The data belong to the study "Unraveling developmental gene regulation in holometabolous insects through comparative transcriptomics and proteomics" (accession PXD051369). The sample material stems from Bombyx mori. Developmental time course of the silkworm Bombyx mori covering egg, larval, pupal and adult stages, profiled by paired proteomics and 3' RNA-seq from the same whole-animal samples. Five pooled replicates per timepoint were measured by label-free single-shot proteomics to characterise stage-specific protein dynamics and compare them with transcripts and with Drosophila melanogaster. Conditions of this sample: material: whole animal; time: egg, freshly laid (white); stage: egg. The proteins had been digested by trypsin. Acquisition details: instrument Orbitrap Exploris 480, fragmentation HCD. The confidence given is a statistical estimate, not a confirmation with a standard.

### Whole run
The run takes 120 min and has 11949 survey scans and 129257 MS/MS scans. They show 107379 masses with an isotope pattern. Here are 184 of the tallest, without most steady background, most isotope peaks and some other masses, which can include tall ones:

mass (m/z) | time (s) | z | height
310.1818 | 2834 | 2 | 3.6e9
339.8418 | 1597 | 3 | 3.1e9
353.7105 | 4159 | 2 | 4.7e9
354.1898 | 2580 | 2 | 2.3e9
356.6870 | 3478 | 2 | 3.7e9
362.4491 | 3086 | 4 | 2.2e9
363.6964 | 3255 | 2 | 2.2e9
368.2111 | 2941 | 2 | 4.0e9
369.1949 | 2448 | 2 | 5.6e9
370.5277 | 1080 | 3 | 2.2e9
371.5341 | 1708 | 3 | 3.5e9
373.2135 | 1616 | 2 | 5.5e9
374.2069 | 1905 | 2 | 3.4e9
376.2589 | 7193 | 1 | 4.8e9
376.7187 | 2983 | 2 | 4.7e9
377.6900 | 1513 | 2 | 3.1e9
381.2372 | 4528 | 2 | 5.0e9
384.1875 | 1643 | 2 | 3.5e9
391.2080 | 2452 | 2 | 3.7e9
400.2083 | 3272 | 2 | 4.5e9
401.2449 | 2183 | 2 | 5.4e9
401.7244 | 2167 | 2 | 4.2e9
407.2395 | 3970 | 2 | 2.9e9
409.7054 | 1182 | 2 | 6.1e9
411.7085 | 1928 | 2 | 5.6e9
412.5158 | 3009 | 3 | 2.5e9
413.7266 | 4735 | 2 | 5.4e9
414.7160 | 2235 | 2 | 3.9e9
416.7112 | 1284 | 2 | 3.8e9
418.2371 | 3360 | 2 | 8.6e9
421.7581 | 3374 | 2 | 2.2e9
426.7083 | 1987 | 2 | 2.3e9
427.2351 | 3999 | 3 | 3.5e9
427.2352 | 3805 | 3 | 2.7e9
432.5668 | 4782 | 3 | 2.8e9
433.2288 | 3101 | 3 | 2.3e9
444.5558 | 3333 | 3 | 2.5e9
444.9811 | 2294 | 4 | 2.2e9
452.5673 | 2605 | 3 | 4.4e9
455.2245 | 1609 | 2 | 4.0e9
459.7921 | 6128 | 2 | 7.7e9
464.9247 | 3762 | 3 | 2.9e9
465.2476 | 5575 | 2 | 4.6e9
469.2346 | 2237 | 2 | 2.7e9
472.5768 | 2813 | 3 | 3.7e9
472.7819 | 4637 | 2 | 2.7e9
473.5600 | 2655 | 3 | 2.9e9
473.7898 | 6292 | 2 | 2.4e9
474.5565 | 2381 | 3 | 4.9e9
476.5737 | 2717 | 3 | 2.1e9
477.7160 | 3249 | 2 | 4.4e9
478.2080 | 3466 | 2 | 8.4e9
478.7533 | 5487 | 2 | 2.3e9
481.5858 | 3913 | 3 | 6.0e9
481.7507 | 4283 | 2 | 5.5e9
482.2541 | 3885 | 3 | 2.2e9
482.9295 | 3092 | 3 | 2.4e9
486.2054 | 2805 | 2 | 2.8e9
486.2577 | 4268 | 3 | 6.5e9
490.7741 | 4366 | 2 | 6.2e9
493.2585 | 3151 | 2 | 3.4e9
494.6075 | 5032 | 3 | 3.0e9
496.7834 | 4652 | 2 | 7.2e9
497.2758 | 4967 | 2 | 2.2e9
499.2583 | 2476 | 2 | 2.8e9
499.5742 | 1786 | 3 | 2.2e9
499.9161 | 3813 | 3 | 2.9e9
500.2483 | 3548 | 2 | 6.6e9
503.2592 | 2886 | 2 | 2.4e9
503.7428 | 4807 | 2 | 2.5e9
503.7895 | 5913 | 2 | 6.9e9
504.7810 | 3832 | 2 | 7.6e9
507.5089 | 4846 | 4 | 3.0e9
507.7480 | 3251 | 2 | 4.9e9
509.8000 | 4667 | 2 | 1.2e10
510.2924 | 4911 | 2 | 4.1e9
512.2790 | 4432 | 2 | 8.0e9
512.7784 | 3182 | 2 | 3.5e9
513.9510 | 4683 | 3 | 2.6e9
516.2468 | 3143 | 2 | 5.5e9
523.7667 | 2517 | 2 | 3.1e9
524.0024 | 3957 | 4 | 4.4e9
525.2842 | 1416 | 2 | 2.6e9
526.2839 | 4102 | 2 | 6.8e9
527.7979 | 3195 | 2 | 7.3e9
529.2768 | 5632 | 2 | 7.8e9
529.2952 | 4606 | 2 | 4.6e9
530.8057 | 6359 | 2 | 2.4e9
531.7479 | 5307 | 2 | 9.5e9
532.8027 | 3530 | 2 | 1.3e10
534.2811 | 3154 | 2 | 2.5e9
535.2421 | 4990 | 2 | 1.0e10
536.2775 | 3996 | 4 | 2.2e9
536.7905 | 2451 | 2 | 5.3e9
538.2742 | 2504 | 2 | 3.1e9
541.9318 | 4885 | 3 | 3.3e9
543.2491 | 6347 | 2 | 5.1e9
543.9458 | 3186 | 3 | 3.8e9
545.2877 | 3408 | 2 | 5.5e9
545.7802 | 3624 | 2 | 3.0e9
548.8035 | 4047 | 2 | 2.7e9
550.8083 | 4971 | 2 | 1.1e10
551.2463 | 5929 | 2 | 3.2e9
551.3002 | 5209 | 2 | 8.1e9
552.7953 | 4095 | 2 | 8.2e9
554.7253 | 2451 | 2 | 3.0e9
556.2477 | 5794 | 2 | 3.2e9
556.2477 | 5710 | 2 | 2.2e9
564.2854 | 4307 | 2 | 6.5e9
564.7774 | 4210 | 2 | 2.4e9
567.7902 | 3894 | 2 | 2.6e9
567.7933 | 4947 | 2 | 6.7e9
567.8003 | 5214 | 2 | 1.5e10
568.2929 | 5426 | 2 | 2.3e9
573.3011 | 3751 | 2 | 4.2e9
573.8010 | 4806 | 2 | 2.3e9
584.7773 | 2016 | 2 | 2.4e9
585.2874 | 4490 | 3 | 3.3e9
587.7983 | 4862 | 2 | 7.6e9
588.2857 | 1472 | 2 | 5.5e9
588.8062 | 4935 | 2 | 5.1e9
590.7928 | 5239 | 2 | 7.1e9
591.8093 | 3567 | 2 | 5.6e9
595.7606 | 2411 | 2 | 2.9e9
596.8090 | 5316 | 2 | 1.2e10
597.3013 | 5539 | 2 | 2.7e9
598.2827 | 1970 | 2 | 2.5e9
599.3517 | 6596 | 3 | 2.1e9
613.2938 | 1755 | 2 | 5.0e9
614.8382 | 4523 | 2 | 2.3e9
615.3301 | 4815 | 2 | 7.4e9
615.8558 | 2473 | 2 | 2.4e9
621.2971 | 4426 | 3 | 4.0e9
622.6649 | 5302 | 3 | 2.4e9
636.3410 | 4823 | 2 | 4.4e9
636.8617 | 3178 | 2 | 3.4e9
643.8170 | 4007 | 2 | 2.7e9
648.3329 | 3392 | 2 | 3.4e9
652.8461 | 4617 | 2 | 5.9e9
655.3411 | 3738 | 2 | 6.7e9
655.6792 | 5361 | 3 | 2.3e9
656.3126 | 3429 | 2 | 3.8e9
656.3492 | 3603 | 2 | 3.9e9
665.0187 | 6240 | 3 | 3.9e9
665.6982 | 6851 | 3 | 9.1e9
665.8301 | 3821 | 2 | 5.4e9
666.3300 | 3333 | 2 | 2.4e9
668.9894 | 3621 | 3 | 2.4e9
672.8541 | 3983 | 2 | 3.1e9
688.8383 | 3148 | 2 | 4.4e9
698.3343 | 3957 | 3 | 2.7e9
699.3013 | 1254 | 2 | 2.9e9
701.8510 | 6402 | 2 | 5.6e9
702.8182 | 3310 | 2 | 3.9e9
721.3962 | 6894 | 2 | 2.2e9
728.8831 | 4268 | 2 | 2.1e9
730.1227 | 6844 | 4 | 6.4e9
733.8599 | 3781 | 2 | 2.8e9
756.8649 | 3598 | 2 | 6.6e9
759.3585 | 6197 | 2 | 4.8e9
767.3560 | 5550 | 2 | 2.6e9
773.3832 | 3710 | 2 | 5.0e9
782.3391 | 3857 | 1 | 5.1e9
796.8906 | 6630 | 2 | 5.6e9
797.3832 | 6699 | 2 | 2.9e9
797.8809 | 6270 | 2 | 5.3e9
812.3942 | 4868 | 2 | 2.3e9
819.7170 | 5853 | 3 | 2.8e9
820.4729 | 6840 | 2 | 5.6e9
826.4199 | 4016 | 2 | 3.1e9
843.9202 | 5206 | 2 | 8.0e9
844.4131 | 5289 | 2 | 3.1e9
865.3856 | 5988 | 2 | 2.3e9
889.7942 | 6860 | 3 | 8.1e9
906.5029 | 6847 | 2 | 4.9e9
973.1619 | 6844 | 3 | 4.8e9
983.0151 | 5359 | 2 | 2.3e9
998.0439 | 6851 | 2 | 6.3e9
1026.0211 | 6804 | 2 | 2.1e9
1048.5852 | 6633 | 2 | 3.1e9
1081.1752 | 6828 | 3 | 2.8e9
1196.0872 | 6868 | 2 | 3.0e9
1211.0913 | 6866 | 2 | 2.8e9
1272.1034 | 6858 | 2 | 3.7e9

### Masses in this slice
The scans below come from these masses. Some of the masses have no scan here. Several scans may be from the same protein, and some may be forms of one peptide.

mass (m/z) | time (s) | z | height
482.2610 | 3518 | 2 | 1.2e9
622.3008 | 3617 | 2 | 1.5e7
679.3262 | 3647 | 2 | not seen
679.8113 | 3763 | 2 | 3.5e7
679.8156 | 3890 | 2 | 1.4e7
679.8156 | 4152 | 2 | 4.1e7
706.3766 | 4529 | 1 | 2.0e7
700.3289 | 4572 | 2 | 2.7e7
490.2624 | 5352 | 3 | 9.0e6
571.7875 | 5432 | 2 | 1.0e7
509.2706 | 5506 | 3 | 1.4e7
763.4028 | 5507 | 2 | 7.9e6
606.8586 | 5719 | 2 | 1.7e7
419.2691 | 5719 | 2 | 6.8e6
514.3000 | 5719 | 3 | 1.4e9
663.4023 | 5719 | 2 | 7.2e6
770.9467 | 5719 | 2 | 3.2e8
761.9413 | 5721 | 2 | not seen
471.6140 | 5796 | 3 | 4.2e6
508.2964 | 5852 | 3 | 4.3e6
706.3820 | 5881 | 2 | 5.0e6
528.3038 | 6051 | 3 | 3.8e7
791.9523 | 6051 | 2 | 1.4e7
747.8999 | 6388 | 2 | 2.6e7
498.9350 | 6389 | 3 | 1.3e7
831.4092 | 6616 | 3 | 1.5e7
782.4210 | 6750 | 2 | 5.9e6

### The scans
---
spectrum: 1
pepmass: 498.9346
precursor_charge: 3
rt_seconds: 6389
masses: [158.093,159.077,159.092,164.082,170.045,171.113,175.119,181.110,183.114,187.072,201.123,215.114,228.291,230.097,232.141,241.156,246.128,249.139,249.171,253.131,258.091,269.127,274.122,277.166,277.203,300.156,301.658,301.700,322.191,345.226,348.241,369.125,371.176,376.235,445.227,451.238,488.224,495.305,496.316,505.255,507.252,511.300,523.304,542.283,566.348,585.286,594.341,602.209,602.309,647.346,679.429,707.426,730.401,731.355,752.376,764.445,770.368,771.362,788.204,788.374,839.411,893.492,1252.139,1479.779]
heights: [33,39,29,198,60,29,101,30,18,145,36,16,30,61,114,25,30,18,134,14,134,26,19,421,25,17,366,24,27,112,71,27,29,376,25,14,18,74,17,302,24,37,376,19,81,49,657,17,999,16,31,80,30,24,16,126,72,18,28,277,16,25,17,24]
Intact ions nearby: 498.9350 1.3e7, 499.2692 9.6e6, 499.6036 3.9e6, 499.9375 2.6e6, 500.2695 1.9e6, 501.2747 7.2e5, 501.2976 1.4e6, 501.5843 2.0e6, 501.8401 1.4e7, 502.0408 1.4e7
Labelled peaks: 602.309: y5 | 594.341: b5 | 277.166: b2 | 523.304: b4 | 376.235: b3 | 301.658: y5^2 | 505.255: y4 | 788.374: y7 | 164.082: b1 | 187.072: internal GE | 249.171: a2 | 258.091: internal PC[Carbamidomethyl] | 764.445: b7 | 232.141: y2 | 345.226: y3 | 175.119: y1 | 566.348: a5 | 707.426: b6 | 770.368: y7-H2O | 348.241: a3 | 230.097: internal PC[Carbamidomethyl]-CO | 585.286: y5-NH3 | 159.077: internal GE-CO | 158.093: y1-NH3 | 679.429: a6 | 246.128: internal C[Carbamidomethyl]I-CO | 371.176: internal PC[Carbamidomethyl]I | 171.113: internal IG | 893.492: b8 | 731.355: y6 | 274.122: internal C[Carbamidomethyl]I | 300.156: internal IGE | 215.114: y2-NH3 | 253.131: y4^2 | 451.238: y8^2
Candidate peptides: {"[Delta:H(2)C(2)]-HLVFAIGEPC[Carbamidomethyl]IGR": "very likely, 90%"}
Protein: Apolipophorin protein (I, G1UIS8)

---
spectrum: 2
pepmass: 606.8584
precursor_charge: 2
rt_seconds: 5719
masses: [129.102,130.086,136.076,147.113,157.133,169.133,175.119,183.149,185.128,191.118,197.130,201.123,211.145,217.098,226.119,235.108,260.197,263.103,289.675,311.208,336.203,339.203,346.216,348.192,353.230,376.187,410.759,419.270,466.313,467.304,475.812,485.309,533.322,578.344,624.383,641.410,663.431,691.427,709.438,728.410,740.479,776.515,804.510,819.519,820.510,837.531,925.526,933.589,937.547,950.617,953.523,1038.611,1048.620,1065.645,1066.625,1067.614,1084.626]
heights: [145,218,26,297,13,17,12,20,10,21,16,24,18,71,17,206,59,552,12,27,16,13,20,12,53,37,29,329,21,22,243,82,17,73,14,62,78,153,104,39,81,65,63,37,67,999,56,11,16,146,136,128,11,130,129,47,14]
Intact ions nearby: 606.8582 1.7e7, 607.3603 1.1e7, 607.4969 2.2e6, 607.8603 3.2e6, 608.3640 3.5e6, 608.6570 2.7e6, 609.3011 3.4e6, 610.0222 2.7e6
Labelled peaks: 837.531: y8 | 263.103: b2 | 419.270: y8^2 | 147.113: y1 | 475.812: y9^2 | 130.086: y1-NH3 | 235.108: a2 | 950.617: y9 | 129.102: y1-H2O | 953.523: b9 | 1065.645: y10 | 485.309: y5 | 740.479: y7 | 578.344: internal PVRPGA | 820.510: y8-NH3 | 641.410: y6 | 260.197: y2 | 925.526: a9 | 353.230: internal PVR | 728.410: b6 | 376.187: b3 | 410.759: y8-NH3^2 | 466.313: internal LPVR | 183.149: internal LP-CO | 211.145: internal LP | 533.322: y10^2 | 226.119: internal PGA | 169.133: internal PV-CO | 197.130: internal PV | 624.383: y6-NH3 | 157.133: internal AI-CO | 339.203: internal PGAI | 348.192: a3 | 933.589: y9-NH3 | 1048.620: y10-NH3 | 185.128: internal AI
Candidate peptides: {"FDLPVRPGAIK": "near certain, 99%"}
Protein: Apolipophorin protein (I, G1UIS8)

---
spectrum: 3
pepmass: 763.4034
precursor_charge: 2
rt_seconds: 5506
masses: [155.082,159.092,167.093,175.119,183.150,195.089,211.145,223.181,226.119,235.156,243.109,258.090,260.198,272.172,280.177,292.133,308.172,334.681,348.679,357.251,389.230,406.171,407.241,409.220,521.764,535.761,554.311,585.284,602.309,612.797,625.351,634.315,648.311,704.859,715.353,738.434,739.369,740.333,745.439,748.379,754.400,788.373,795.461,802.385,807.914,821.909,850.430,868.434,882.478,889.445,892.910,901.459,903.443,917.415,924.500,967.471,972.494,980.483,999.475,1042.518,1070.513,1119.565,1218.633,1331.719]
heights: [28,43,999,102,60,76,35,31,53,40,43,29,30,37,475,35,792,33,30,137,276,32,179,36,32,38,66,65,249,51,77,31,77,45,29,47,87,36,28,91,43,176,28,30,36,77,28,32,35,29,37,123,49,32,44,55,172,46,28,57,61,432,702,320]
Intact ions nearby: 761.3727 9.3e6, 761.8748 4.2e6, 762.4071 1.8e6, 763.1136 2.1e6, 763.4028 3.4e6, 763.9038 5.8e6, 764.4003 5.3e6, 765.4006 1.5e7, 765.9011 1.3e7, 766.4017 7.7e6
Compared with scan 1, this peptide measures about 31.01 Da heavier. The peaks in common include that scan's y1, y5 and y7. Moved by the same mass: that scan's b2 to 308.172, b3 to 407.241, b4 to 554.311, b5 to 625.351, b6 to 738.434.
Labelled peaks: 167.093: a1 | 308.172: b2 | 1218.633: y11 | 280.177: a2 | 1119.565: y10 | 1331.719: y12 | 389.230: b3-H2O | 602.309: y5 | 407.241: b3 | 788.373: y7 | 972.494: y9 | 901.459: y8 | 175.119: y1 | 625.351: b5 | 554.311: b4 | 585.284: y5-NH3 | 738.434: b6 | 924.500: b8 | 754.400: p-H2O^2 | 258.090: internal PC[Carbamidomethyl] | 795.461: b7
Candidate peptides: {"H[Carbamidomethyl]LVFAIGEPC[Carbamidomethyl]IGR": "very likely, 85%", "[Carbamidomethyl]-HLVFAIGEPC[Carbamidomethyl]IGR": "long shot, 5%"}
The peaks do not settle the modification site.
Protein: Apolipophorin protein (I, G1UIS8)

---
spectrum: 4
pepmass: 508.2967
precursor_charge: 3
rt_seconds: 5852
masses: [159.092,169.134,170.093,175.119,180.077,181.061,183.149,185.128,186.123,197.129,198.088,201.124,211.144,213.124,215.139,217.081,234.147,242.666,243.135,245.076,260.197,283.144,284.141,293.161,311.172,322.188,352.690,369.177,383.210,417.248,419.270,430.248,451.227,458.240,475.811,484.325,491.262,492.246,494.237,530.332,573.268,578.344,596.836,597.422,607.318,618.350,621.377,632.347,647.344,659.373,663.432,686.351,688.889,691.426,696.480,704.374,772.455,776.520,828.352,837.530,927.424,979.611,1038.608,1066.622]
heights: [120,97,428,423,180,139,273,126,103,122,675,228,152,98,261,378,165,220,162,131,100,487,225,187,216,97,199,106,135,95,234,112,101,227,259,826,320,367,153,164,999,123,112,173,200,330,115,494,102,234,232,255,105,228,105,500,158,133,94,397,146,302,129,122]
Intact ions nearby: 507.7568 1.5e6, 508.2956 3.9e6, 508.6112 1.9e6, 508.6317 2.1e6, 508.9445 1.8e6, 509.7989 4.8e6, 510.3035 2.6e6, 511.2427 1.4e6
Against scan 2, the neutral mass is about 310.17 Da heavier. Recurring here: scan 2's y2, y8, y8^2 and y9^2. Moved by the same mass: scan 2's b2 to 573.268 (b5 here), b3 to 686.351 (b6 here).
Labelled peaks: 573.268: b5 | 198.088: b2 | 632.347: b12^2 | 170.093: a2 | 837.530: y8 | 475.811: y9^2 | 686.351: b6 | 419.270: y8^2 | 458.240: b4 | 311.172: b3 | 293.161: b3-H2O | 180.077: b2-H2O | 181.061: b2-NH3 | 578.344: internal PVRPGA | 430.248: a4 | 688.889: b13^2 | 260.197: y2
Candidate peptides: {"QS[Dehydrated]LFDLPVRPGAIK": "very likely, 85%"}
Protein: Apolipophorin protein (I, G1UIS8)

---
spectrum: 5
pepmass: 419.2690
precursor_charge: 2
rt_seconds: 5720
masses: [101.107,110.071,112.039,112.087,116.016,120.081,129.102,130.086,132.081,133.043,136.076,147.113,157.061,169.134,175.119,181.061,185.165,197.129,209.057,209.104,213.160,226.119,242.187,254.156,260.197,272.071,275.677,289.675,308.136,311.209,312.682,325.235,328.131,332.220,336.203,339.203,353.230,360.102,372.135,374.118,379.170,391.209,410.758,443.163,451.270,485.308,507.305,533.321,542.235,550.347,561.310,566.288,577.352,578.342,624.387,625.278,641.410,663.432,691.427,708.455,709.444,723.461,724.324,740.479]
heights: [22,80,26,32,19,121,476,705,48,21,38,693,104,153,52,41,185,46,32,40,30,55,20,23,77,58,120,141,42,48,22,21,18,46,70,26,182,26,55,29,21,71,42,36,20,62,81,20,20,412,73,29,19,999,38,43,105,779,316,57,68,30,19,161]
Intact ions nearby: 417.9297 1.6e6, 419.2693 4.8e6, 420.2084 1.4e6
Compared with scan 2, the neutral mass is about 375.18 Da lighter. The two peak together, so the shorter may have broken off the longer in the ion source. The peaks in common include scan 2's y1, y2, y5, y6 and y7. Moved by the same mass: that scan's b6 to 353.230 (b3 here), b9 to 578.342 (b6 here).
Labelled peaks: 578.342: b6 | 663.432: a7 | 130.086: y1-NH3 | 147.113: y1 | 129.102: y1-H2O | 550.347: a6 | 691.427: b7 | 353.230: b3 | 740.479: y7 | 169.134: a2 | 289.675: b6^2 | 641.410: y6 | 507.305: b5 | 260.197: y2 | 561.310: b6-NH3 | 336.203: b3-NH3 | 485.308: y5 | 226.119: internal PGA | 197.129: b2 | 410.758: p-NH3^2 | 624.387: y6-NH3 | 112.087: immonium R-NH3 | 339.203: internal PGAI | 254.156: b5^2 | 101.107: immonium K | 325.235: a3 | 242.187: y2-H2O
Candidate peptides: {"PVRPGAIK": "near certain, 99%"}
Protein: Apolipophorin protein (I, G1UIS8)

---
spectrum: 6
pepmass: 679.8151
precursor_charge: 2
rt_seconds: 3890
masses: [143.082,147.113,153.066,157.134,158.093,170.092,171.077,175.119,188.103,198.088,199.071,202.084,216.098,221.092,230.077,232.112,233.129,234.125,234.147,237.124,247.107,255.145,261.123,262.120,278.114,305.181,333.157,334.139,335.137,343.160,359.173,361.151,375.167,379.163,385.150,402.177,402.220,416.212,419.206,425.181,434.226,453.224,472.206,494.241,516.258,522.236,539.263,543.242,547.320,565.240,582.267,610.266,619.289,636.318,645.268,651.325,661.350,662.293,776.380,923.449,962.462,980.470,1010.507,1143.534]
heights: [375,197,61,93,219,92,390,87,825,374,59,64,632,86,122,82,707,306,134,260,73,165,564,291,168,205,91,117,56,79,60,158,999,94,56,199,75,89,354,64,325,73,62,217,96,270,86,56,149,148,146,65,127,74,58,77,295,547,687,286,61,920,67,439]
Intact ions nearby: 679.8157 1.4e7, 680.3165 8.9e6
Labelled peaks: 980.470: y9 | 188.103: a2 | 776.380: y7 | 216.098: b2 | 1143.534: y10 | 198.088: b2-H2O | 434.226: y4 | 661.350: y6 | 923.449: y8 | 305.181: y3 | 147.113: y1 | 361.151: b3-H2O | 565.240: b5-H2O | 234.147: y2 | 230.077: internal N[Deamidated]N | 379.163: b3 | 416.212: y4-H2O | 221.092: internal YG | 343.160: internal N[Deamidated]NI | 453.224: y8-H2O^2 | 202.084: internal N[Deamidated]N-CO | 472.206: internal N[Deamidated]NIE | 962.462: y9-H2O | 199.071: b2-NH3
Candidate peptides: {"NTYGFN[Deamidated]NIEASK": "very likely, 95%", "NTYGFNN[Deamidated]IEASK": "long shot, 5%"}
The peaks do not settle the modification site.
Protein: Apolipophorin protein (I, G1UIS8)

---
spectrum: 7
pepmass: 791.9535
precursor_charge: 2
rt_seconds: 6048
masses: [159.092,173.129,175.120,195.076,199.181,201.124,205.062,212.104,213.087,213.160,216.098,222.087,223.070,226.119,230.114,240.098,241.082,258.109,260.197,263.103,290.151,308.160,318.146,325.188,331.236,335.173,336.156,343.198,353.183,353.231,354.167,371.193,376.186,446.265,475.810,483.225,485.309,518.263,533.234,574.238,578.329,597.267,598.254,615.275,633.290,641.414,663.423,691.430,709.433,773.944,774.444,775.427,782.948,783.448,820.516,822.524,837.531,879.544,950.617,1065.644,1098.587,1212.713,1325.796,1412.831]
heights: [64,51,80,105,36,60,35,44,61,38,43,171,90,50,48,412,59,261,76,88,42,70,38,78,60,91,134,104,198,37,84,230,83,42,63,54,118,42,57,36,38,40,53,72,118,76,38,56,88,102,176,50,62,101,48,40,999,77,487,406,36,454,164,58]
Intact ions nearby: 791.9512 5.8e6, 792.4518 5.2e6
Against scan 4, this peptide measures about 60.02 Da heavier. Recurring here: that scan's y2, y8 and y9^2. Moved by the same mass: scan 4's b2 to 258.109, b3 to 371.193, b4 to 518.263, b5 to 633.290.
Labelled peaks: 837.531: y8 | 950.617: y9 | 1212.713: y11 | 240.098: b2-H2O | 1065.644: y10 | 258.109: b2 | 371.193: b3 | 353.183: b3-H2O | 1325.796: y12 | 485.309: y5 | 633.290: b5 | 343.198: a3 | 783.448: p-H2O^2 isotope | 263.103: internal FD | 354.167: b3-NH3 | 376.186: internal LFD | 641.414: y6 | 260.197: y2 | 615.275: b5-H2O | 475.810: y9^2 | 782.948: p-H2O^2 | 201.124: internal SL | 331.236: y3 | 241.082: b2-NH3 | 1412.831: y13 | 173.129: internal SL-CO | 226.119: internal PGA | 230.114: a2 | 518.263: b4 | 353.231: internal PVR | 1098.587: b9
Candidate peptides: {"[Acetyl]-QSLFDLPVRPGAIK": "very likely, 90%"}
Protein: Apolipophorin protein (I, G1UIS8)

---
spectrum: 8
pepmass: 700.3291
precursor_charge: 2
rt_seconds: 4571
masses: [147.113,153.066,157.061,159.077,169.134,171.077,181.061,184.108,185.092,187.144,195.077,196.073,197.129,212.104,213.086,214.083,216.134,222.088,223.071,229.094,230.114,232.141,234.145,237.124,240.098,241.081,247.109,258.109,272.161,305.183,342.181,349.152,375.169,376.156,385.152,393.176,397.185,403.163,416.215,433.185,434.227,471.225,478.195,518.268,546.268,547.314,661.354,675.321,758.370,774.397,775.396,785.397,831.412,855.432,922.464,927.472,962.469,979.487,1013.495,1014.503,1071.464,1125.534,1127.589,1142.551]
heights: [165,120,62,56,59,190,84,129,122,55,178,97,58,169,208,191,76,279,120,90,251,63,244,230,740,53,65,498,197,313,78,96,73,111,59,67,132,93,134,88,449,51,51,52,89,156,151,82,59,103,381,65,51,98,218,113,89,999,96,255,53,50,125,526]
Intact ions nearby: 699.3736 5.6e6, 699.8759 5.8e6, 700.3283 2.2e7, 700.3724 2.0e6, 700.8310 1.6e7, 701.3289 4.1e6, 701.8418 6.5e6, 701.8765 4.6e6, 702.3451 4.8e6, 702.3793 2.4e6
Compared with scan 6, the neutral mass is about 41.03 Da heavier. The peaks in common include scan 6's y1, y2, y3, y4 and y6.
Labelled peaks: 979.487: y9 | 240.098: b2-H2O | 1142.551: y10 | 258.109: b2 | 434.227: y4 | 775.396: y7 | 305.183: y3 | 230.114: a2 | 234.145: y2 | 922.464: y8 | 147.113: y1 | 547.314: y5 | 661.354: y6 | 416.215: y4-H2O | 403.163: b3-H2O | 229.094: internal NN | 962.469: y9-NH3 | 433.185: internal GFNN | 342.181: internal NNI | 216.134: y2-H2O | 393.176: a3 | 157.061: b1 | 758.370: y7-NH3 | 159.077: internal AS | 241.081: b2-NH3 | 478.195: b4 | 1125.534: y10-NH3
Candidate peptides: {"[Acetyl]-NTYGFNNIEASK": "very likely, 90%"}
Protein: Apolipophorin protein (I, G1UIS8)

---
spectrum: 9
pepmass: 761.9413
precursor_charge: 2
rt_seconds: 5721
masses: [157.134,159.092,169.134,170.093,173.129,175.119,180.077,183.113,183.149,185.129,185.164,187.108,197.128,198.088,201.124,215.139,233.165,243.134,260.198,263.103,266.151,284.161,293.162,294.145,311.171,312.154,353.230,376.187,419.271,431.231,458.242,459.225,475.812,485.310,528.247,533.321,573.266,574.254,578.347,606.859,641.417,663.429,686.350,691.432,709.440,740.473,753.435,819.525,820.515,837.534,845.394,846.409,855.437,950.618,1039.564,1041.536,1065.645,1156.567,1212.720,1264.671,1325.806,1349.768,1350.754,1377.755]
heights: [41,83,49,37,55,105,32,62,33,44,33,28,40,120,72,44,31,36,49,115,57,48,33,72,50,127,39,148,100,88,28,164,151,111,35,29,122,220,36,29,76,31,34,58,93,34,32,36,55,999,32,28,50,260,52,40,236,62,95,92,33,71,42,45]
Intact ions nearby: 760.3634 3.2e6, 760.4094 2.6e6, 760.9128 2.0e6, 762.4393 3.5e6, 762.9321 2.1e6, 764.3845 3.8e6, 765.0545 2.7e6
The same neutral mass as scan 4, at another charge, but 2 min earlier. The peaks in common include that scan's b3, b4, b5, b6, y2, y8, y8^2 and y9^2.
Labelled peaks: 837.534: y8 | 950.618: y9 | 1065.645: y10 | 475.812: y9^2 | 376.187: internal LFD | 573.266: b5 | 198.088: b2 | 263.103: internal FD | 485.310: y5 | 419.271: y8^2 | 1212.720: y11 | 641.417: y6 | 294.145: b3-NH3 | 183.113: internal S[Dehydrated]L | 820.515: y8-NH3 | 311.171: b3 | 260.198: y2 | 169.134: internal PV-CO | 185.129: internal AI | 157.134: internal AI-CO | 197.128: internal PV | 353.230: internal PVR | 170.093: a2 | 578.347: internal PVRPGA | 740.473: y7 | 686.350: b6 | 1325.806: y12 | 293.162: b3-H2O | 180.077: b2-H2O | 753.435: p-NH3^2 | 533.321: y10^2 | 606.859: y11^2 | 458.242: b4
Candidate peptides: {"QS[Dehydrated]LFDLPVRPGAIK": "very likely, 85%"}
Protein: Apolipophorin protein (I, G1UIS8)

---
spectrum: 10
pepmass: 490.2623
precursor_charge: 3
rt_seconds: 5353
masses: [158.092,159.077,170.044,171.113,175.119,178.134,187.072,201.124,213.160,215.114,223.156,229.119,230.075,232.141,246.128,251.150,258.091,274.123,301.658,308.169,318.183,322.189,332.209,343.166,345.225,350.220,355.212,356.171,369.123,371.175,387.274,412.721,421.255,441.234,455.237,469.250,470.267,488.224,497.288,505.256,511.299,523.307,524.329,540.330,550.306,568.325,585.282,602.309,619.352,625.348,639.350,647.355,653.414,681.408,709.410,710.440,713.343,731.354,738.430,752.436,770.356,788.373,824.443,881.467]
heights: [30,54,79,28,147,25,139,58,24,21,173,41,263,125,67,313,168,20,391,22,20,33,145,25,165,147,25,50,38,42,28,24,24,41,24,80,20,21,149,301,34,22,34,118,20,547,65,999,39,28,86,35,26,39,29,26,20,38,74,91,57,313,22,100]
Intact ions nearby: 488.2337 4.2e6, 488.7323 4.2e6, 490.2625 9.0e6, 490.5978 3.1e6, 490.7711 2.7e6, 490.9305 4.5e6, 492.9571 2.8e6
Against scan 3, this peptide measures about 57.03 Da lighter. Recurring here: scan 3's y1, y5 and y7. Shifted by that mass: scan 3's b2 to 251.150, b3 to 350.220, b4 to 497.288, b5 to 568.325, b6 to 681.408.
Labelled peaks: 602.309: y5 | 568.325: b5 | 301.658: y5^2 | 251.150: b2 | 788.373: y7 | 505.256: y4 | 223.156: a2 | 258.091: internal PC[Carbamidomethyl] | 345.225: y3 | 497.288: b4 | 175.119: y1 | 350.220: b3 | 332.209: b3-H2O | 187.072: internal GE | 232.141: y2 | 540.330: a5 | 738.430: b7 | 246.128: internal C[Carbamidomethyl]I-CO | 585.282: y5-NH3 | 770.356: y7-H2O | 159.077: internal GE-CO | 371.175: internal PC[Carbamidomethyl]I | 681.408: b6 | 731.354: y6 | 158.092: y1-NH3 | 171.113: internal IG | 653.414: a6 | 710.440: a7 | 213.160: internal LV | 488.224: y4-NH3 | 215.114: y2-NH3 | 274.123: internal C[Carbamidomethyl]I | 713.343: y6-H2O | 318.183: internal VFA
Candidate peptides: {"HLVFAIGEPC[Carbamidomethyl]IGR": "near certain, 99%"}
Protein: Apolipophorin protein (I, G1UIS8)

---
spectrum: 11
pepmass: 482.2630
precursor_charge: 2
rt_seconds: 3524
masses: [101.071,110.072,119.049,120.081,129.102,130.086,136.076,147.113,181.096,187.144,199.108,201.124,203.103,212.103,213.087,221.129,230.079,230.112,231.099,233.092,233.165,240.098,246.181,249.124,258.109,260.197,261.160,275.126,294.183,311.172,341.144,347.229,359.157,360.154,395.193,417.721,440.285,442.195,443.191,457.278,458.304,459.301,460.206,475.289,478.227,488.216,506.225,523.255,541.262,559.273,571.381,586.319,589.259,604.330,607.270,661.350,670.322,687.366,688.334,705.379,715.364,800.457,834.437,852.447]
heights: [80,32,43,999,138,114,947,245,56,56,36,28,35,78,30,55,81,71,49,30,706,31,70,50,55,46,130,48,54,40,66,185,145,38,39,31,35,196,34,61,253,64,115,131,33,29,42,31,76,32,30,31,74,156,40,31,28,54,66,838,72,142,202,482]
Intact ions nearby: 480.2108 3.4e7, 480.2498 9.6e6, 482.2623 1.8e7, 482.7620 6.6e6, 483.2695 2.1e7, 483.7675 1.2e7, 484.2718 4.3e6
Labelled peaks: 136.076: immonium Y | 147.113: y1 | 800.457: y7 | 129.102: y1-H2O | 130.086: y1-NH3 | 260.197: y2 | 506.225: b4 | 440.285: y4-H2O | 478.227: a4 | 571.381: y5 | 488.216: b4-H2O
Candidate peptides: {"YN[Deamidated]NIPTIK": "likely, 75%", "YNN[Deamidated]IPTIK": "long shot, 10%"}
The peaks do not settle the modification site.
Protein: Apolipophorin protein (I, G1UIS8)

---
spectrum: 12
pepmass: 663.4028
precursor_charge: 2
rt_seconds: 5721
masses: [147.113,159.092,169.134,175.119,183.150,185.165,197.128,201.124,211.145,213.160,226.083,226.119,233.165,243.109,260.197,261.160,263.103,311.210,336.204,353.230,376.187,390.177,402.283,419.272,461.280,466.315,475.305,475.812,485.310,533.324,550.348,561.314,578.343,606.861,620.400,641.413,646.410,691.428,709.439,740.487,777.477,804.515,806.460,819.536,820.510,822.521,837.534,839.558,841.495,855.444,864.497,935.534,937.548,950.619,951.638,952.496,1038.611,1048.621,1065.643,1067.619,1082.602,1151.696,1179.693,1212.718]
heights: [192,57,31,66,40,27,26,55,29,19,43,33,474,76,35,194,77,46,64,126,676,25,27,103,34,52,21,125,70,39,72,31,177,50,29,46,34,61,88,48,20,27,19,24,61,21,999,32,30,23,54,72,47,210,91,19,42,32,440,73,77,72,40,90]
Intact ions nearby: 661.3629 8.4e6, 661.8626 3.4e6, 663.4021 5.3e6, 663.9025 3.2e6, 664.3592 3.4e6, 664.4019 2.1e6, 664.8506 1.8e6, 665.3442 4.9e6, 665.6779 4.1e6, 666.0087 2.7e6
Against scan 2, the neutral mass is about 113.09 Da heavier. The two peak together, so the shorter may have broken off the longer in the ion source. Recurring here: that scan's y6, y7, y8, y8^2, y9, y9^2, y10 and y10^2. Shifted by that mass: that scan's b2 to 376.187 (b3 here), b6 to 841.495 (b7 here).
Labelled peaks: 837.534: y8 | 376.187: b3 | 233.165: a2 | 1065.643: y10 | 950.619: y9 | 261.160: b2 | 147.113: y1 | 578.343: internal PVRPGA | 353.230: internal PVR | 475.812: y9^2 | 419.272: y8^2 | 1212.718: y11 | 263.103: internal FD | 1151.696: a11 | 485.310: y5 | 820.510: y8-NH3 | 466.315: internal LPVR | 606.861: y11^2 | 740.487: y7 | 641.413: y6 | 1179.693: b11 | 183.150: internal LP-CO | 533.324: y10^2 | 260.197: y2 | 226.119: internal PGA | 1048.621: y10-NH3 | 169.134: internal PV-CO | 841.495: b7 | 211.145: internal LP | 197.128: internal PV
Candidate peptides: {"LFDLPVRPGAIK": "near certain, 99%"}
Protein: Apolipophorin protein (I, G1UIS8)

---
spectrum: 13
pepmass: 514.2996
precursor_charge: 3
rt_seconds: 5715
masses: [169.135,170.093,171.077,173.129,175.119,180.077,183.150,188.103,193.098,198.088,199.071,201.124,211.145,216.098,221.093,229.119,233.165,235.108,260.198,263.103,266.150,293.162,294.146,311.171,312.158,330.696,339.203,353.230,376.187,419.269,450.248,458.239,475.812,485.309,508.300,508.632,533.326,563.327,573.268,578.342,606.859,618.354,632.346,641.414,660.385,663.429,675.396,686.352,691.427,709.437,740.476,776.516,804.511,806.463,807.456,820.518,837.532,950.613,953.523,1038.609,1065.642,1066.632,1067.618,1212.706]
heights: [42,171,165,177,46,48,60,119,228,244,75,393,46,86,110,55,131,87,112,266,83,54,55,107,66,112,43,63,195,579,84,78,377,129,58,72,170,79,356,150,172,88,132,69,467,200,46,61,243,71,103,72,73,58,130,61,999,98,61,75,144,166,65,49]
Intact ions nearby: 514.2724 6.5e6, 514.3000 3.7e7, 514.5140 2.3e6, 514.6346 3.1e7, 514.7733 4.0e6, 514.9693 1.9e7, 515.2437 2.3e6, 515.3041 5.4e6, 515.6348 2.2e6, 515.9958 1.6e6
Against scan 4, this peptide measures about 18.01 Da heavier. Shared peaks include scan 4's y2, y8, y8^2 and y9^2. Shifted by that mass: scan 4's b2 to 216.098.
Labelled peaks: 837.532: y8 | 419.269: y8^2 | 201.124: internal SL | 475.812: y9^2 | 573.268: b5-H2O | 263.103: internal FD | 198.088: b2-H2O | 376.187: internal LFD | 173.129: internal SL-CO | 606.859: y11^2 | 533.326: y10^2 | 578.342: internal PVRPGA | 1065.642: y10 | 632.346: b12-H2O^2 | 485.309: y5 | 188.103: a2 | 260.198: y2 | 311.171: b3-H2O | 740.476: y7 | 950.613: y9 | 235.108: internal FD-CO | 216.098: b2 | 458.239: b4-H2O | 199.071: b2-NH3 | 508.632: p-H2O^3 isotope | 641.414: y6 | 312.158: b3-NH3 | 353.230: internal PVR | 686.352: b6-H2O | 183.150: internal LP-CO | 508.300: p-H2O^3 | 229.119: internal DL | 1212.706: y11 | 211.145: internal LP | 339.203: internal PGAI
Candidate peptides: {"QSLFDLPVRPGAIK": "near certain, 99%"}
Protein: Apolipophorin protein (I, G1UIS8)

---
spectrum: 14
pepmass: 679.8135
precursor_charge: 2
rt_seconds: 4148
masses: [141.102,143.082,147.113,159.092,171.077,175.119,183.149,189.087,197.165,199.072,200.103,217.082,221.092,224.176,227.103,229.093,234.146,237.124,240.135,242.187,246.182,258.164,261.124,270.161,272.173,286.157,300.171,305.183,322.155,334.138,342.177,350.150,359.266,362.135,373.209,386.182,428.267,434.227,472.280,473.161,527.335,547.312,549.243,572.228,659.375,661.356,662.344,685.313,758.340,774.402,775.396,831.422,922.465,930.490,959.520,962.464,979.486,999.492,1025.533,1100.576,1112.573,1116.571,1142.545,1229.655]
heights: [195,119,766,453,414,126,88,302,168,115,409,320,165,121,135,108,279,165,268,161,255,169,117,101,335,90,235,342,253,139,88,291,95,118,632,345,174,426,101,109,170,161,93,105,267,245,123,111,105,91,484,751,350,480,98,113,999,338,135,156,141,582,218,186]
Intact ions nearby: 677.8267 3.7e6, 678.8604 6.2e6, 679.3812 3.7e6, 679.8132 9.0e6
The same precursor as scan 6, but 4 min later. A modification may sit on another residue here, which would move the fragments between the two sites. The peaks in common include that scan's y1, y2, y3, y4 and y6.
Labelled peaks: 979.486: y9 | 147.113: y1 | 775.396: y7 | 434.227: y4 | 922.465: y8 | 305.183: y3 | 217.082: b2 | 189.087: a2 | 234.146: y2 | 661.356: y6 | 1142.545: y10 | 547.312: y5 | 362.135: b3-H2O | 199.072: b2-H2O | 962.464: y9-NH3 | 342.177: internal NNI
Candidate peptides: {"N[Deamidated]TYGFNNIEASK": "very likely, 95%"}
Protein: Apolipophorin protein (I, G1UIS8)

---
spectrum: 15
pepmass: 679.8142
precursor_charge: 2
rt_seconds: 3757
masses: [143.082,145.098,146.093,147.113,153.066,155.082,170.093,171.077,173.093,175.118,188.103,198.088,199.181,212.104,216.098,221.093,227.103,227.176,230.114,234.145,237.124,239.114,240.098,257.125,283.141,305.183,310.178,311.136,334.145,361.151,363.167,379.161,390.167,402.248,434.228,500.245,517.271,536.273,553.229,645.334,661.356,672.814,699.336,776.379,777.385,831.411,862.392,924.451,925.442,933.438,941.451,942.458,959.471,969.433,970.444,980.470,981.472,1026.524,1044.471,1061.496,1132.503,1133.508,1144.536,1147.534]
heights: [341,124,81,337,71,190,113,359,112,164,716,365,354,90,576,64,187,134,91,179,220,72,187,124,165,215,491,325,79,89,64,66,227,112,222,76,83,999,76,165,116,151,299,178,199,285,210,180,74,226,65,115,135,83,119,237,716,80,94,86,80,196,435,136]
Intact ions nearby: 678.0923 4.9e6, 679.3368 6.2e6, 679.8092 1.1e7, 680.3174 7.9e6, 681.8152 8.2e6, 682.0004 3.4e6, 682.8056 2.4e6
Same precursor as scan 14, but 7 min earlier. A modification may sit on another residue here, which would move the fragments between the two sites. Shared peaks include scan 14's y1, y2, y3, y4 and y6.
Labelled peaks: 188.103: a2 | 216.098: b2 | 198.088: b2-H2O | 147.113: y1 | 980.470: y9 | 434.228: y4 | 305.183: y3 | 234.145: y2 | 776.379: y7 | 661.356: y6 | 361.151: b3-H2O | 379.161: b3
Candidate peptides: {"NTYGFN[Deamidated]NIEASK": "very likely, 95%", "NTYGFNN[Deamidated]IEASK": "long shot, 5%"}
The peaks do not settle the modification site.
Protein: Apolipophorin protein (I, G1UIS8)

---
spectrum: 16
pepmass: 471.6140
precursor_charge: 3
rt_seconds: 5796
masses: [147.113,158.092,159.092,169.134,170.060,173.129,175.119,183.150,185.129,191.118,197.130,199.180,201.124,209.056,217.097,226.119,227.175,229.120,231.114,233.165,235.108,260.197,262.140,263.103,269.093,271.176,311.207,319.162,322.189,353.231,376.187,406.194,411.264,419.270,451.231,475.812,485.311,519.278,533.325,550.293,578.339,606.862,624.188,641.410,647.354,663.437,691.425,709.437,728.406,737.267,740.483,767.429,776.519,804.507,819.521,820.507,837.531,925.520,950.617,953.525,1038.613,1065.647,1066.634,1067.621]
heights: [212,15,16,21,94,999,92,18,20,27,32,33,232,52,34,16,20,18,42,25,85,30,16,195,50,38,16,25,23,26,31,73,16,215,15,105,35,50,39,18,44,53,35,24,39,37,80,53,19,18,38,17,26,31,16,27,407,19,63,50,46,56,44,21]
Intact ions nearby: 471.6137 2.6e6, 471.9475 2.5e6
Compared with scan 12, this peptide measures about 87.03 Da heavier. Shared peaks include scan 12's y7, y8, y8^2, y9, y9^2, y10, y10^2 and y11^2.
Labelled peaks: 173.129: a2 | 837.531: y8 | 201.124: b2 | 419.270: y8^2 | 147.113: y1 | 263.103: internal FD | 475.812: y9^2 | 235.108: internal FD-CO | 950.617: y9 | 1065.647: y10 | 606.862: y11^2 | 578.339: internal PVRPGA | 533.325: y10^2 | 740.483: y7 | 485.311: y5 | 197.130: internal PV | 376.187: internal LFD | 260.197: y2 | 820.507: y8-NH3 | 353.231: internal PVR | 641.410: y6 | 169.134: internal PV-CO | 185.129: internal AI | 229.120: internal DL | 226.119: internal PGA
Candidate peptides: {"SLFDLPVRPGAIK": "near certain, 99%"}
Protein: Apolipophorin protein (I, G1UIS8)

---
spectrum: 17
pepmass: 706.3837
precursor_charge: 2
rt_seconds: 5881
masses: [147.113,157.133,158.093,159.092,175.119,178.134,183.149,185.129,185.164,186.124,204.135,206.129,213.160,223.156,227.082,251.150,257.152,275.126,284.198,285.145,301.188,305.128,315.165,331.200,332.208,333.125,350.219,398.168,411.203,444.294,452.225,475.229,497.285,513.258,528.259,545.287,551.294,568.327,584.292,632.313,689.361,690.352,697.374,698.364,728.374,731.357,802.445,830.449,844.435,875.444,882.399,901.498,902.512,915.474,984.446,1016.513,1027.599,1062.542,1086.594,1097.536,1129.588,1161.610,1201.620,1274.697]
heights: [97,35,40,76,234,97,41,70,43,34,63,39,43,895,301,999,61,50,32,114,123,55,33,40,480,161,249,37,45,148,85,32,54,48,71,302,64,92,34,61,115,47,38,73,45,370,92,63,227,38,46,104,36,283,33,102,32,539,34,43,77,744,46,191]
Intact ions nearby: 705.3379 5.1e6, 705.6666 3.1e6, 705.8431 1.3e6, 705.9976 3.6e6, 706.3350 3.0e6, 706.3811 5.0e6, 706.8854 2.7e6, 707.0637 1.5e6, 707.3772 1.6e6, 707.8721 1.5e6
Relative to scan 10, this peptide measures about 57.01 Da lighter. Shared peaks include that scan's b2, b3, b4, b5 and y1. Moved by the same mass: that scan's y5 to 545.287, y7 to 731.357.
Labelled peaks: 251.150: b2 | 223.156: a2 | 1161.610: y11 | 1062.542: y10 | 332.208: b3-H2O | 731.357: y7 | 545.287: y5 | 915.474: y9 | 350.219: b3 | 175.119: y1 | 844.435: y8 | 1274.697: y12 | 568.327: b5 | 528.259: y5-NH3 | 185.129: internal AI | 497.285: b4 | 213.160: internal LV | 185.164: internal LV-CO | 158.093: y1-NH3 | 697.374: p-H2O^2 | 157.133: internal AI-CO
Candidate peptides: {"HLVFAIGEPCIGR": "very likely, 90%"}
Protein: Apolipophorin protein (I, G1UIS8)

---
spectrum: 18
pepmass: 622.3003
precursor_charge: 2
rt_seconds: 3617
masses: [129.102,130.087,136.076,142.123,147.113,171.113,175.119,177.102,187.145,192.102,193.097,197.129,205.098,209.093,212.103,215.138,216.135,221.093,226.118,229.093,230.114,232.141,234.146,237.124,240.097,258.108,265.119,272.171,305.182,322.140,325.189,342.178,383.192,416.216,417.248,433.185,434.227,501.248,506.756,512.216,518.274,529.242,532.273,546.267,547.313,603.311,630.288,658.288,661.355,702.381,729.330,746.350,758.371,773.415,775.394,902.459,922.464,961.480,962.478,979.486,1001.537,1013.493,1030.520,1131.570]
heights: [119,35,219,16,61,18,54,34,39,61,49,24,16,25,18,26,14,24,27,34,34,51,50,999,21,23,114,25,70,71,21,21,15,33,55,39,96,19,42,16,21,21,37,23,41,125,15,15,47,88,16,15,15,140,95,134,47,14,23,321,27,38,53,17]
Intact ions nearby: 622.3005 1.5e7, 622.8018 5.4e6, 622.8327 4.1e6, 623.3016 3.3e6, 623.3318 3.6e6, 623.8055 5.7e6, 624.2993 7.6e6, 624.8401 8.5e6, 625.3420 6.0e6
Compared with scan 14, this peptide measures about 115.03 Da lighter. Recurring here: that scan's y2, y3, y4, y5, y6, y7, y8 and y9.
Labelled peaks: 237.124: a2 | 979.486: y9 | 136.076: immonium Y | 129.102: y1-H2O | 265.119: b2 | 434.227: y4 | 775.394: y7 | 322.140: b3 | 305.182: y3 | 147.113: y1 | 234.146: y2 | 193.097: internal YG-CO | 661.355: y6 | 922.464: y8 | 547.313: y5 | 433.185: internal GFNN | 130.087: y1-NH3 | 229.093: internal NN | 177.102: internal GF-CO | 416.216: y4-H2O | 221.093: internal YG | 342.178: internal NNI | 205.098: internal GF | 758.371: y7-NH3 | 216.135: y2-H2O | 961.480: y9-H2O
Candidate peptides: {"TYGFNNIEASK": "near certain, 99%"}
Protein: Apolipophorin protein (I, G1UIS8)

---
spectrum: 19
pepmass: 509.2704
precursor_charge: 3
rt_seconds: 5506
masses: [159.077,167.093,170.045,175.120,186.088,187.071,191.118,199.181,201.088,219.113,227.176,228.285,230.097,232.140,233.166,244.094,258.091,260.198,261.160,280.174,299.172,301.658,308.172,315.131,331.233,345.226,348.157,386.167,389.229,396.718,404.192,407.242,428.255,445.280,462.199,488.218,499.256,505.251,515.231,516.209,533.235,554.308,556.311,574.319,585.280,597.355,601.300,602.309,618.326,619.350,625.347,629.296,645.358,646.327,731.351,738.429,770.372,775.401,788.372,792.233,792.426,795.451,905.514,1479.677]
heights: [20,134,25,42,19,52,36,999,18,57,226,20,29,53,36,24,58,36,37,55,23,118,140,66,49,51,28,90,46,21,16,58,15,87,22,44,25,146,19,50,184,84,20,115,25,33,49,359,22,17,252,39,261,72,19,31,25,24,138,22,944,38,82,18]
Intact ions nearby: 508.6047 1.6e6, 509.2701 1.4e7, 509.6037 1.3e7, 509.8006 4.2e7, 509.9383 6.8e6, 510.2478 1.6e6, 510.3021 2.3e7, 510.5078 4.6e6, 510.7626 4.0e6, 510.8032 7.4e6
The same neutral mass as scan 3, at another charge and at about the same time. Shared peaks include that scan's b3, b4, b5, b6, b7, y1, y5 and y7.
Labelled peaks: 602.309: y5 | 625.347: b5 | 505.251: y4 | 308.172: b2 | 788.372: y7 | 167.093: a1 | 301.658: y5^2 | 554.308: b4 | 407.242: b3 | 280.174: a2 | 232.140: y2 | 345.226: y3 | 601.300: y11-NH3^2 | 389.229: b3-H2O | 175.120: y1 | 795.451: b7 | 597.355: a5 | 738.429: b6 | 585.280: y5-NH3 | 731.351: y6
Candidate peptides: {"H[Carbamidomethyl]LVFAIGEPC[Carbamidomethyl]IGR": "toss-up, 50%", "[Carbamidomethyl]-HLVFAIGEPC[Carbamidomethyl]IGR": "long shot, 20%"}
The peaks do not settle the modification site.
Protein: Apolipophorin protein (I, G1UIS8), if the peptide is right

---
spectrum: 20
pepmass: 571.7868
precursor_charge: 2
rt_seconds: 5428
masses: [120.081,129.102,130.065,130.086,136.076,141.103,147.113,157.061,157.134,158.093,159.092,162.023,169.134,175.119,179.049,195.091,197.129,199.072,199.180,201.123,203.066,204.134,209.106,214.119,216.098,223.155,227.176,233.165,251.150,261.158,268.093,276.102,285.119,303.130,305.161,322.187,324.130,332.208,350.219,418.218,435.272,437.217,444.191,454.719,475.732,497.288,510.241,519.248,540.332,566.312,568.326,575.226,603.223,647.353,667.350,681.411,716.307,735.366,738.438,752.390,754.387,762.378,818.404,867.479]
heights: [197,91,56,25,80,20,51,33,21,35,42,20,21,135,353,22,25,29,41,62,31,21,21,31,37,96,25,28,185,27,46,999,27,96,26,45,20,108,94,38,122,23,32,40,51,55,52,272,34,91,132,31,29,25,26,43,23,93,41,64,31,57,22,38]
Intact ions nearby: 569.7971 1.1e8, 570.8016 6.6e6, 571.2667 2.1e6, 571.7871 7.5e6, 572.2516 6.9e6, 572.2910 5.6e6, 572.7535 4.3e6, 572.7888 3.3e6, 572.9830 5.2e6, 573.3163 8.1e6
Relative to scan 17, this peptide measures about 269.19 Da lighter. The peaks in common include that scan's b2, b3, b4 and b5. Moved by the same mass: that scan's y5 to 276.102 (y2 here).
Labelled peaks: 276.102: y2 | 179.049: y1 | 120.081: immonium F | 251.150: b2 | 568.326: b5 | 332.208: b3-H2O | 223.155: a2 | 350.219: b3 | 497.288: b4 | 681.411: b6 | 738.438: b7 | 867.479: b8 | 540.332: a5
Candidate peptides: {"HLVFAIGEPC[Carbamidomethyl]": "near certain, 99%"}
Protein: Apolipophorin protein (I, G1UIS8)

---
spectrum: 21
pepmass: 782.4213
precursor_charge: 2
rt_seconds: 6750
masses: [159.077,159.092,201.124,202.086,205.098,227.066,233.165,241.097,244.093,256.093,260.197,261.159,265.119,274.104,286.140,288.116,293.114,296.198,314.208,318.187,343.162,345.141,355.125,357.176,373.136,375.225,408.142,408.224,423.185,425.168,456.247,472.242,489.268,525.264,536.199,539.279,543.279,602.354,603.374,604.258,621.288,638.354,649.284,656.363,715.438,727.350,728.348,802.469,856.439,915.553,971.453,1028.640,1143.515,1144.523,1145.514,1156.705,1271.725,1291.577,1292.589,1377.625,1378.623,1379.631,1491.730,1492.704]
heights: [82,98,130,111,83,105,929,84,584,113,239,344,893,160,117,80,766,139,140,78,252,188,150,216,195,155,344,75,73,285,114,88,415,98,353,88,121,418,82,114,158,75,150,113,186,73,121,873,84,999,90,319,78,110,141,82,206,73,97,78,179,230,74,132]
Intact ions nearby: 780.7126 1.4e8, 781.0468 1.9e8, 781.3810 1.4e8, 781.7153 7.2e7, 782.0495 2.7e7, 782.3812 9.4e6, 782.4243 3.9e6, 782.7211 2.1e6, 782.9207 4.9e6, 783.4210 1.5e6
Labelled peaks: 915.553: y8 | 265.119: a2 | 802.469: y7 | 293.114: b2 | 244.093: internal DQ | 602.354: y5 | 489.268: y4 | 536.199: b4 | 408.142: b3 | 1028.640: y9 | 343.162: internal IND | 260.197: y2 | 357.176: internal DQI | 1271.725: y11 | 373.136: internal EDQ | 715.438: y6 | 621.288: a5 | 375.225: y3 | 649.284: b5 | 355.125: internal EDQ-H2O | 314.208: internal IIS | 296.198: internal IIS-H2O | 201.124: internal IS | 456.247: internal IIND | 472.242: y4-NH3 | 1156.705: y10
Candidate peptides: {"YEDQIISIINDLK": "near certain, 99%"}
Protein: Apolipophorin protein (I, G1UIS8)

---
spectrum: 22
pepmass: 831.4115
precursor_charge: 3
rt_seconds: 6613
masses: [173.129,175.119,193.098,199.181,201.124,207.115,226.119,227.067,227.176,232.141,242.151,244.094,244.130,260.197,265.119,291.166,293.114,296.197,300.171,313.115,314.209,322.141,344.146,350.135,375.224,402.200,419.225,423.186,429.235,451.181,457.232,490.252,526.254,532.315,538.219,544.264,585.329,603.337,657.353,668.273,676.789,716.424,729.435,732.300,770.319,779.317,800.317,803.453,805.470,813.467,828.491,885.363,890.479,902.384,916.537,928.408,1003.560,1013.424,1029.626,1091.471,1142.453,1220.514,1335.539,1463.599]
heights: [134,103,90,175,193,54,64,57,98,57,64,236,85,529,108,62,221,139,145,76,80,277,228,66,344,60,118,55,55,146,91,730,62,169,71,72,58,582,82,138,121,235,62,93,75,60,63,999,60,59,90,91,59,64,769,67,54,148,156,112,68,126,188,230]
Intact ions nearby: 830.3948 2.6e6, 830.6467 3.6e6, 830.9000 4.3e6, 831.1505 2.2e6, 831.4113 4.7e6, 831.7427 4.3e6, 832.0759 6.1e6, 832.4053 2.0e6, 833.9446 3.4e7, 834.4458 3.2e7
Labelled peaks: 803.453: y7 | 916.537: y8 | 490.252: y4 | 603.337: y5 | 260.197: y2 | 375.224: y3 | 322.141: b3 | 244.094: internal DQ | 716.424: y6 | 1463.599: b12 | 344.146: internal IN[Deamidated]D | 293.114: internal YE | 201.124: internal IS | 1335.539: b11 | 199.181: internal II-CO | 1029.626: y9 | 451.181: b4 | 296.197: internal IIS-H2O | 668.273: b11^2 | 173.129: internal IS-CO | 1220.514: b10 | 1091.471: b9 | 265.119: internal YE-CO | 227.176: internal II | 732.300: b12^2 | 457.232: internal IIN[Deamidated]D | 244.130: internal DK | 314.209: internal IIS | 538.219: b5 | 928.408: b8 | 350.135: internal GYE | 242.151: internal QI | 800.317: b7 | 585.329: y5-H2O | 429.235: internal SIIN[Deamidated] | 423.186: a4
Candidate peptides: {"TGYESFDKYEDQIISIIN[Deamidated]DLK": "near certain, 99%"}
Protein: Apolipophorin protein (I, G1UIS8)

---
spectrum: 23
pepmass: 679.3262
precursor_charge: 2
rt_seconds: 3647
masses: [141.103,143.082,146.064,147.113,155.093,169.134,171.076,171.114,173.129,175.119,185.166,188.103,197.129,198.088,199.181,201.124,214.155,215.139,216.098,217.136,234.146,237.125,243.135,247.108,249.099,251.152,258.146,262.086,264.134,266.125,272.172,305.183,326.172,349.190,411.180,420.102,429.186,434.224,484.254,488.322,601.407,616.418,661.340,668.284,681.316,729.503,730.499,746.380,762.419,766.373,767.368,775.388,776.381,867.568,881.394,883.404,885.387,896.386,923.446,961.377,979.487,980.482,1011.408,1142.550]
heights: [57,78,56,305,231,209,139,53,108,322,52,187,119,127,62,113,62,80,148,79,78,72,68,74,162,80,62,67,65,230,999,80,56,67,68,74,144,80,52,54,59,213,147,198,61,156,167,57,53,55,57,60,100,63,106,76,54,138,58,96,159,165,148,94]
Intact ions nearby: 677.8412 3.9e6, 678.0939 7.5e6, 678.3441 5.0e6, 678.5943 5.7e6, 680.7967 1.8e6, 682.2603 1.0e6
Against scan 14, the neutral mass is about 0.97 Da lighter. Recurring here: scan 14's y1, y2, y3, y4, y7, y9 and y10.
Labelled peaks: 147.113: y1 | 188.103: a2 | 980.482: y9 isotope | 979.487: y9 | 216.098: b2 | 198.088: b2-H2O | 1142.550: y10 | 305.183: y3 | 434.224: y4 | 234.146: y2 | 775.388: y7
Candidate peptides: {"NTYGFNNIEASK": "near certain, 99%"}
Protein: Apolipophorin protein (I, G1UIS8)

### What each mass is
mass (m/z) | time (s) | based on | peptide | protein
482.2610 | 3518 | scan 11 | YN[Deamidated]NIPTIK (site uncertain) | I
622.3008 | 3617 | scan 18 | TYGFNNIEASK | I
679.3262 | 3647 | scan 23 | NTYGFNNIEASK | I
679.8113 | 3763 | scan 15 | NTYGFN[Deamidated]NIEASK (site uncertain) | I
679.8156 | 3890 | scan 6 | NTYGFN[Deamidated]NIEASK (site uncertain) | I
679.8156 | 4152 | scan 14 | N[Deamidated]TYGFNNIEASK | I
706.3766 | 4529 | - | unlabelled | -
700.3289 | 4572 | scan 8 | [Acetyl]-NTYGFNNIEASK | I
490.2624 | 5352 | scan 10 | HLVFAIGEPC[Carbamidomethyl]IGR | I
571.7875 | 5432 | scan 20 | HLVFAIGEPC[Carbamidomethyl] | I
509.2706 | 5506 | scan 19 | H[Carbamidomethyl]LVFAIGEPC[Carbamidomethyl]IGR (uncertain) | I, if the peptide is right
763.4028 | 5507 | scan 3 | H[Carbamidomethyl]LVFAIGEPC[Carbamidomethyl]IGR (site uncertain) | I
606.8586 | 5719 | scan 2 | FDLPVRPGAIK | I
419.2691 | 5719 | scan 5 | PVRPGAIK | I
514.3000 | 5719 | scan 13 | QSLFDLPVRPGAIK | I
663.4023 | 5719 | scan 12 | LFDLPVRPGAIK | I
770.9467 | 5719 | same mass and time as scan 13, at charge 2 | QSLFDLPVRPGAIK | I
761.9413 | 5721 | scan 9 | QS[Dehydrated]LFDLPVRPGAIK | I
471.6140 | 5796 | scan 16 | SLFDLPVRPGAIK | I
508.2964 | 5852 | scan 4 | QS[Dehydrated]LFDLPVRPGAIK | I
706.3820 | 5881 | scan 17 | HLVFAIGEPCIGR | I
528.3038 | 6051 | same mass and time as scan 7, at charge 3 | [Acetyl]-QSLFDLPVRPGAIK | I
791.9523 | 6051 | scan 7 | [Acetyl]-QSLFDLPVRPGAIK | I
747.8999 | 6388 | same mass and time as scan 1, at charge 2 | [Delta:H(2)C(2)]-HLVFAIGEPC[Carbamidomethyl]IGR | I
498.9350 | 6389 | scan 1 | [Delta:H(2)C(2)]-HLVFAIGEPC[Carbamidomethyl]IGR | I
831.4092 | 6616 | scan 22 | TGYESFDKYEDQIISIIN[Deamidated]DLK | I
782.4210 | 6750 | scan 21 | YEDQIISIINDLK | I

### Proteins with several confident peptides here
- Scans 1, 2, 3, 4, 5, 6, 7, 8, 9, 10, 11, 12, 13, 14, 15, 16, 17, 18, 20, 21, 22 and 23: 12 peptides of Apolipophorin protein (I, G1UIS8). These scans cover residues 3097-3164 of its 3317 residues. Scan 19 may belong here too.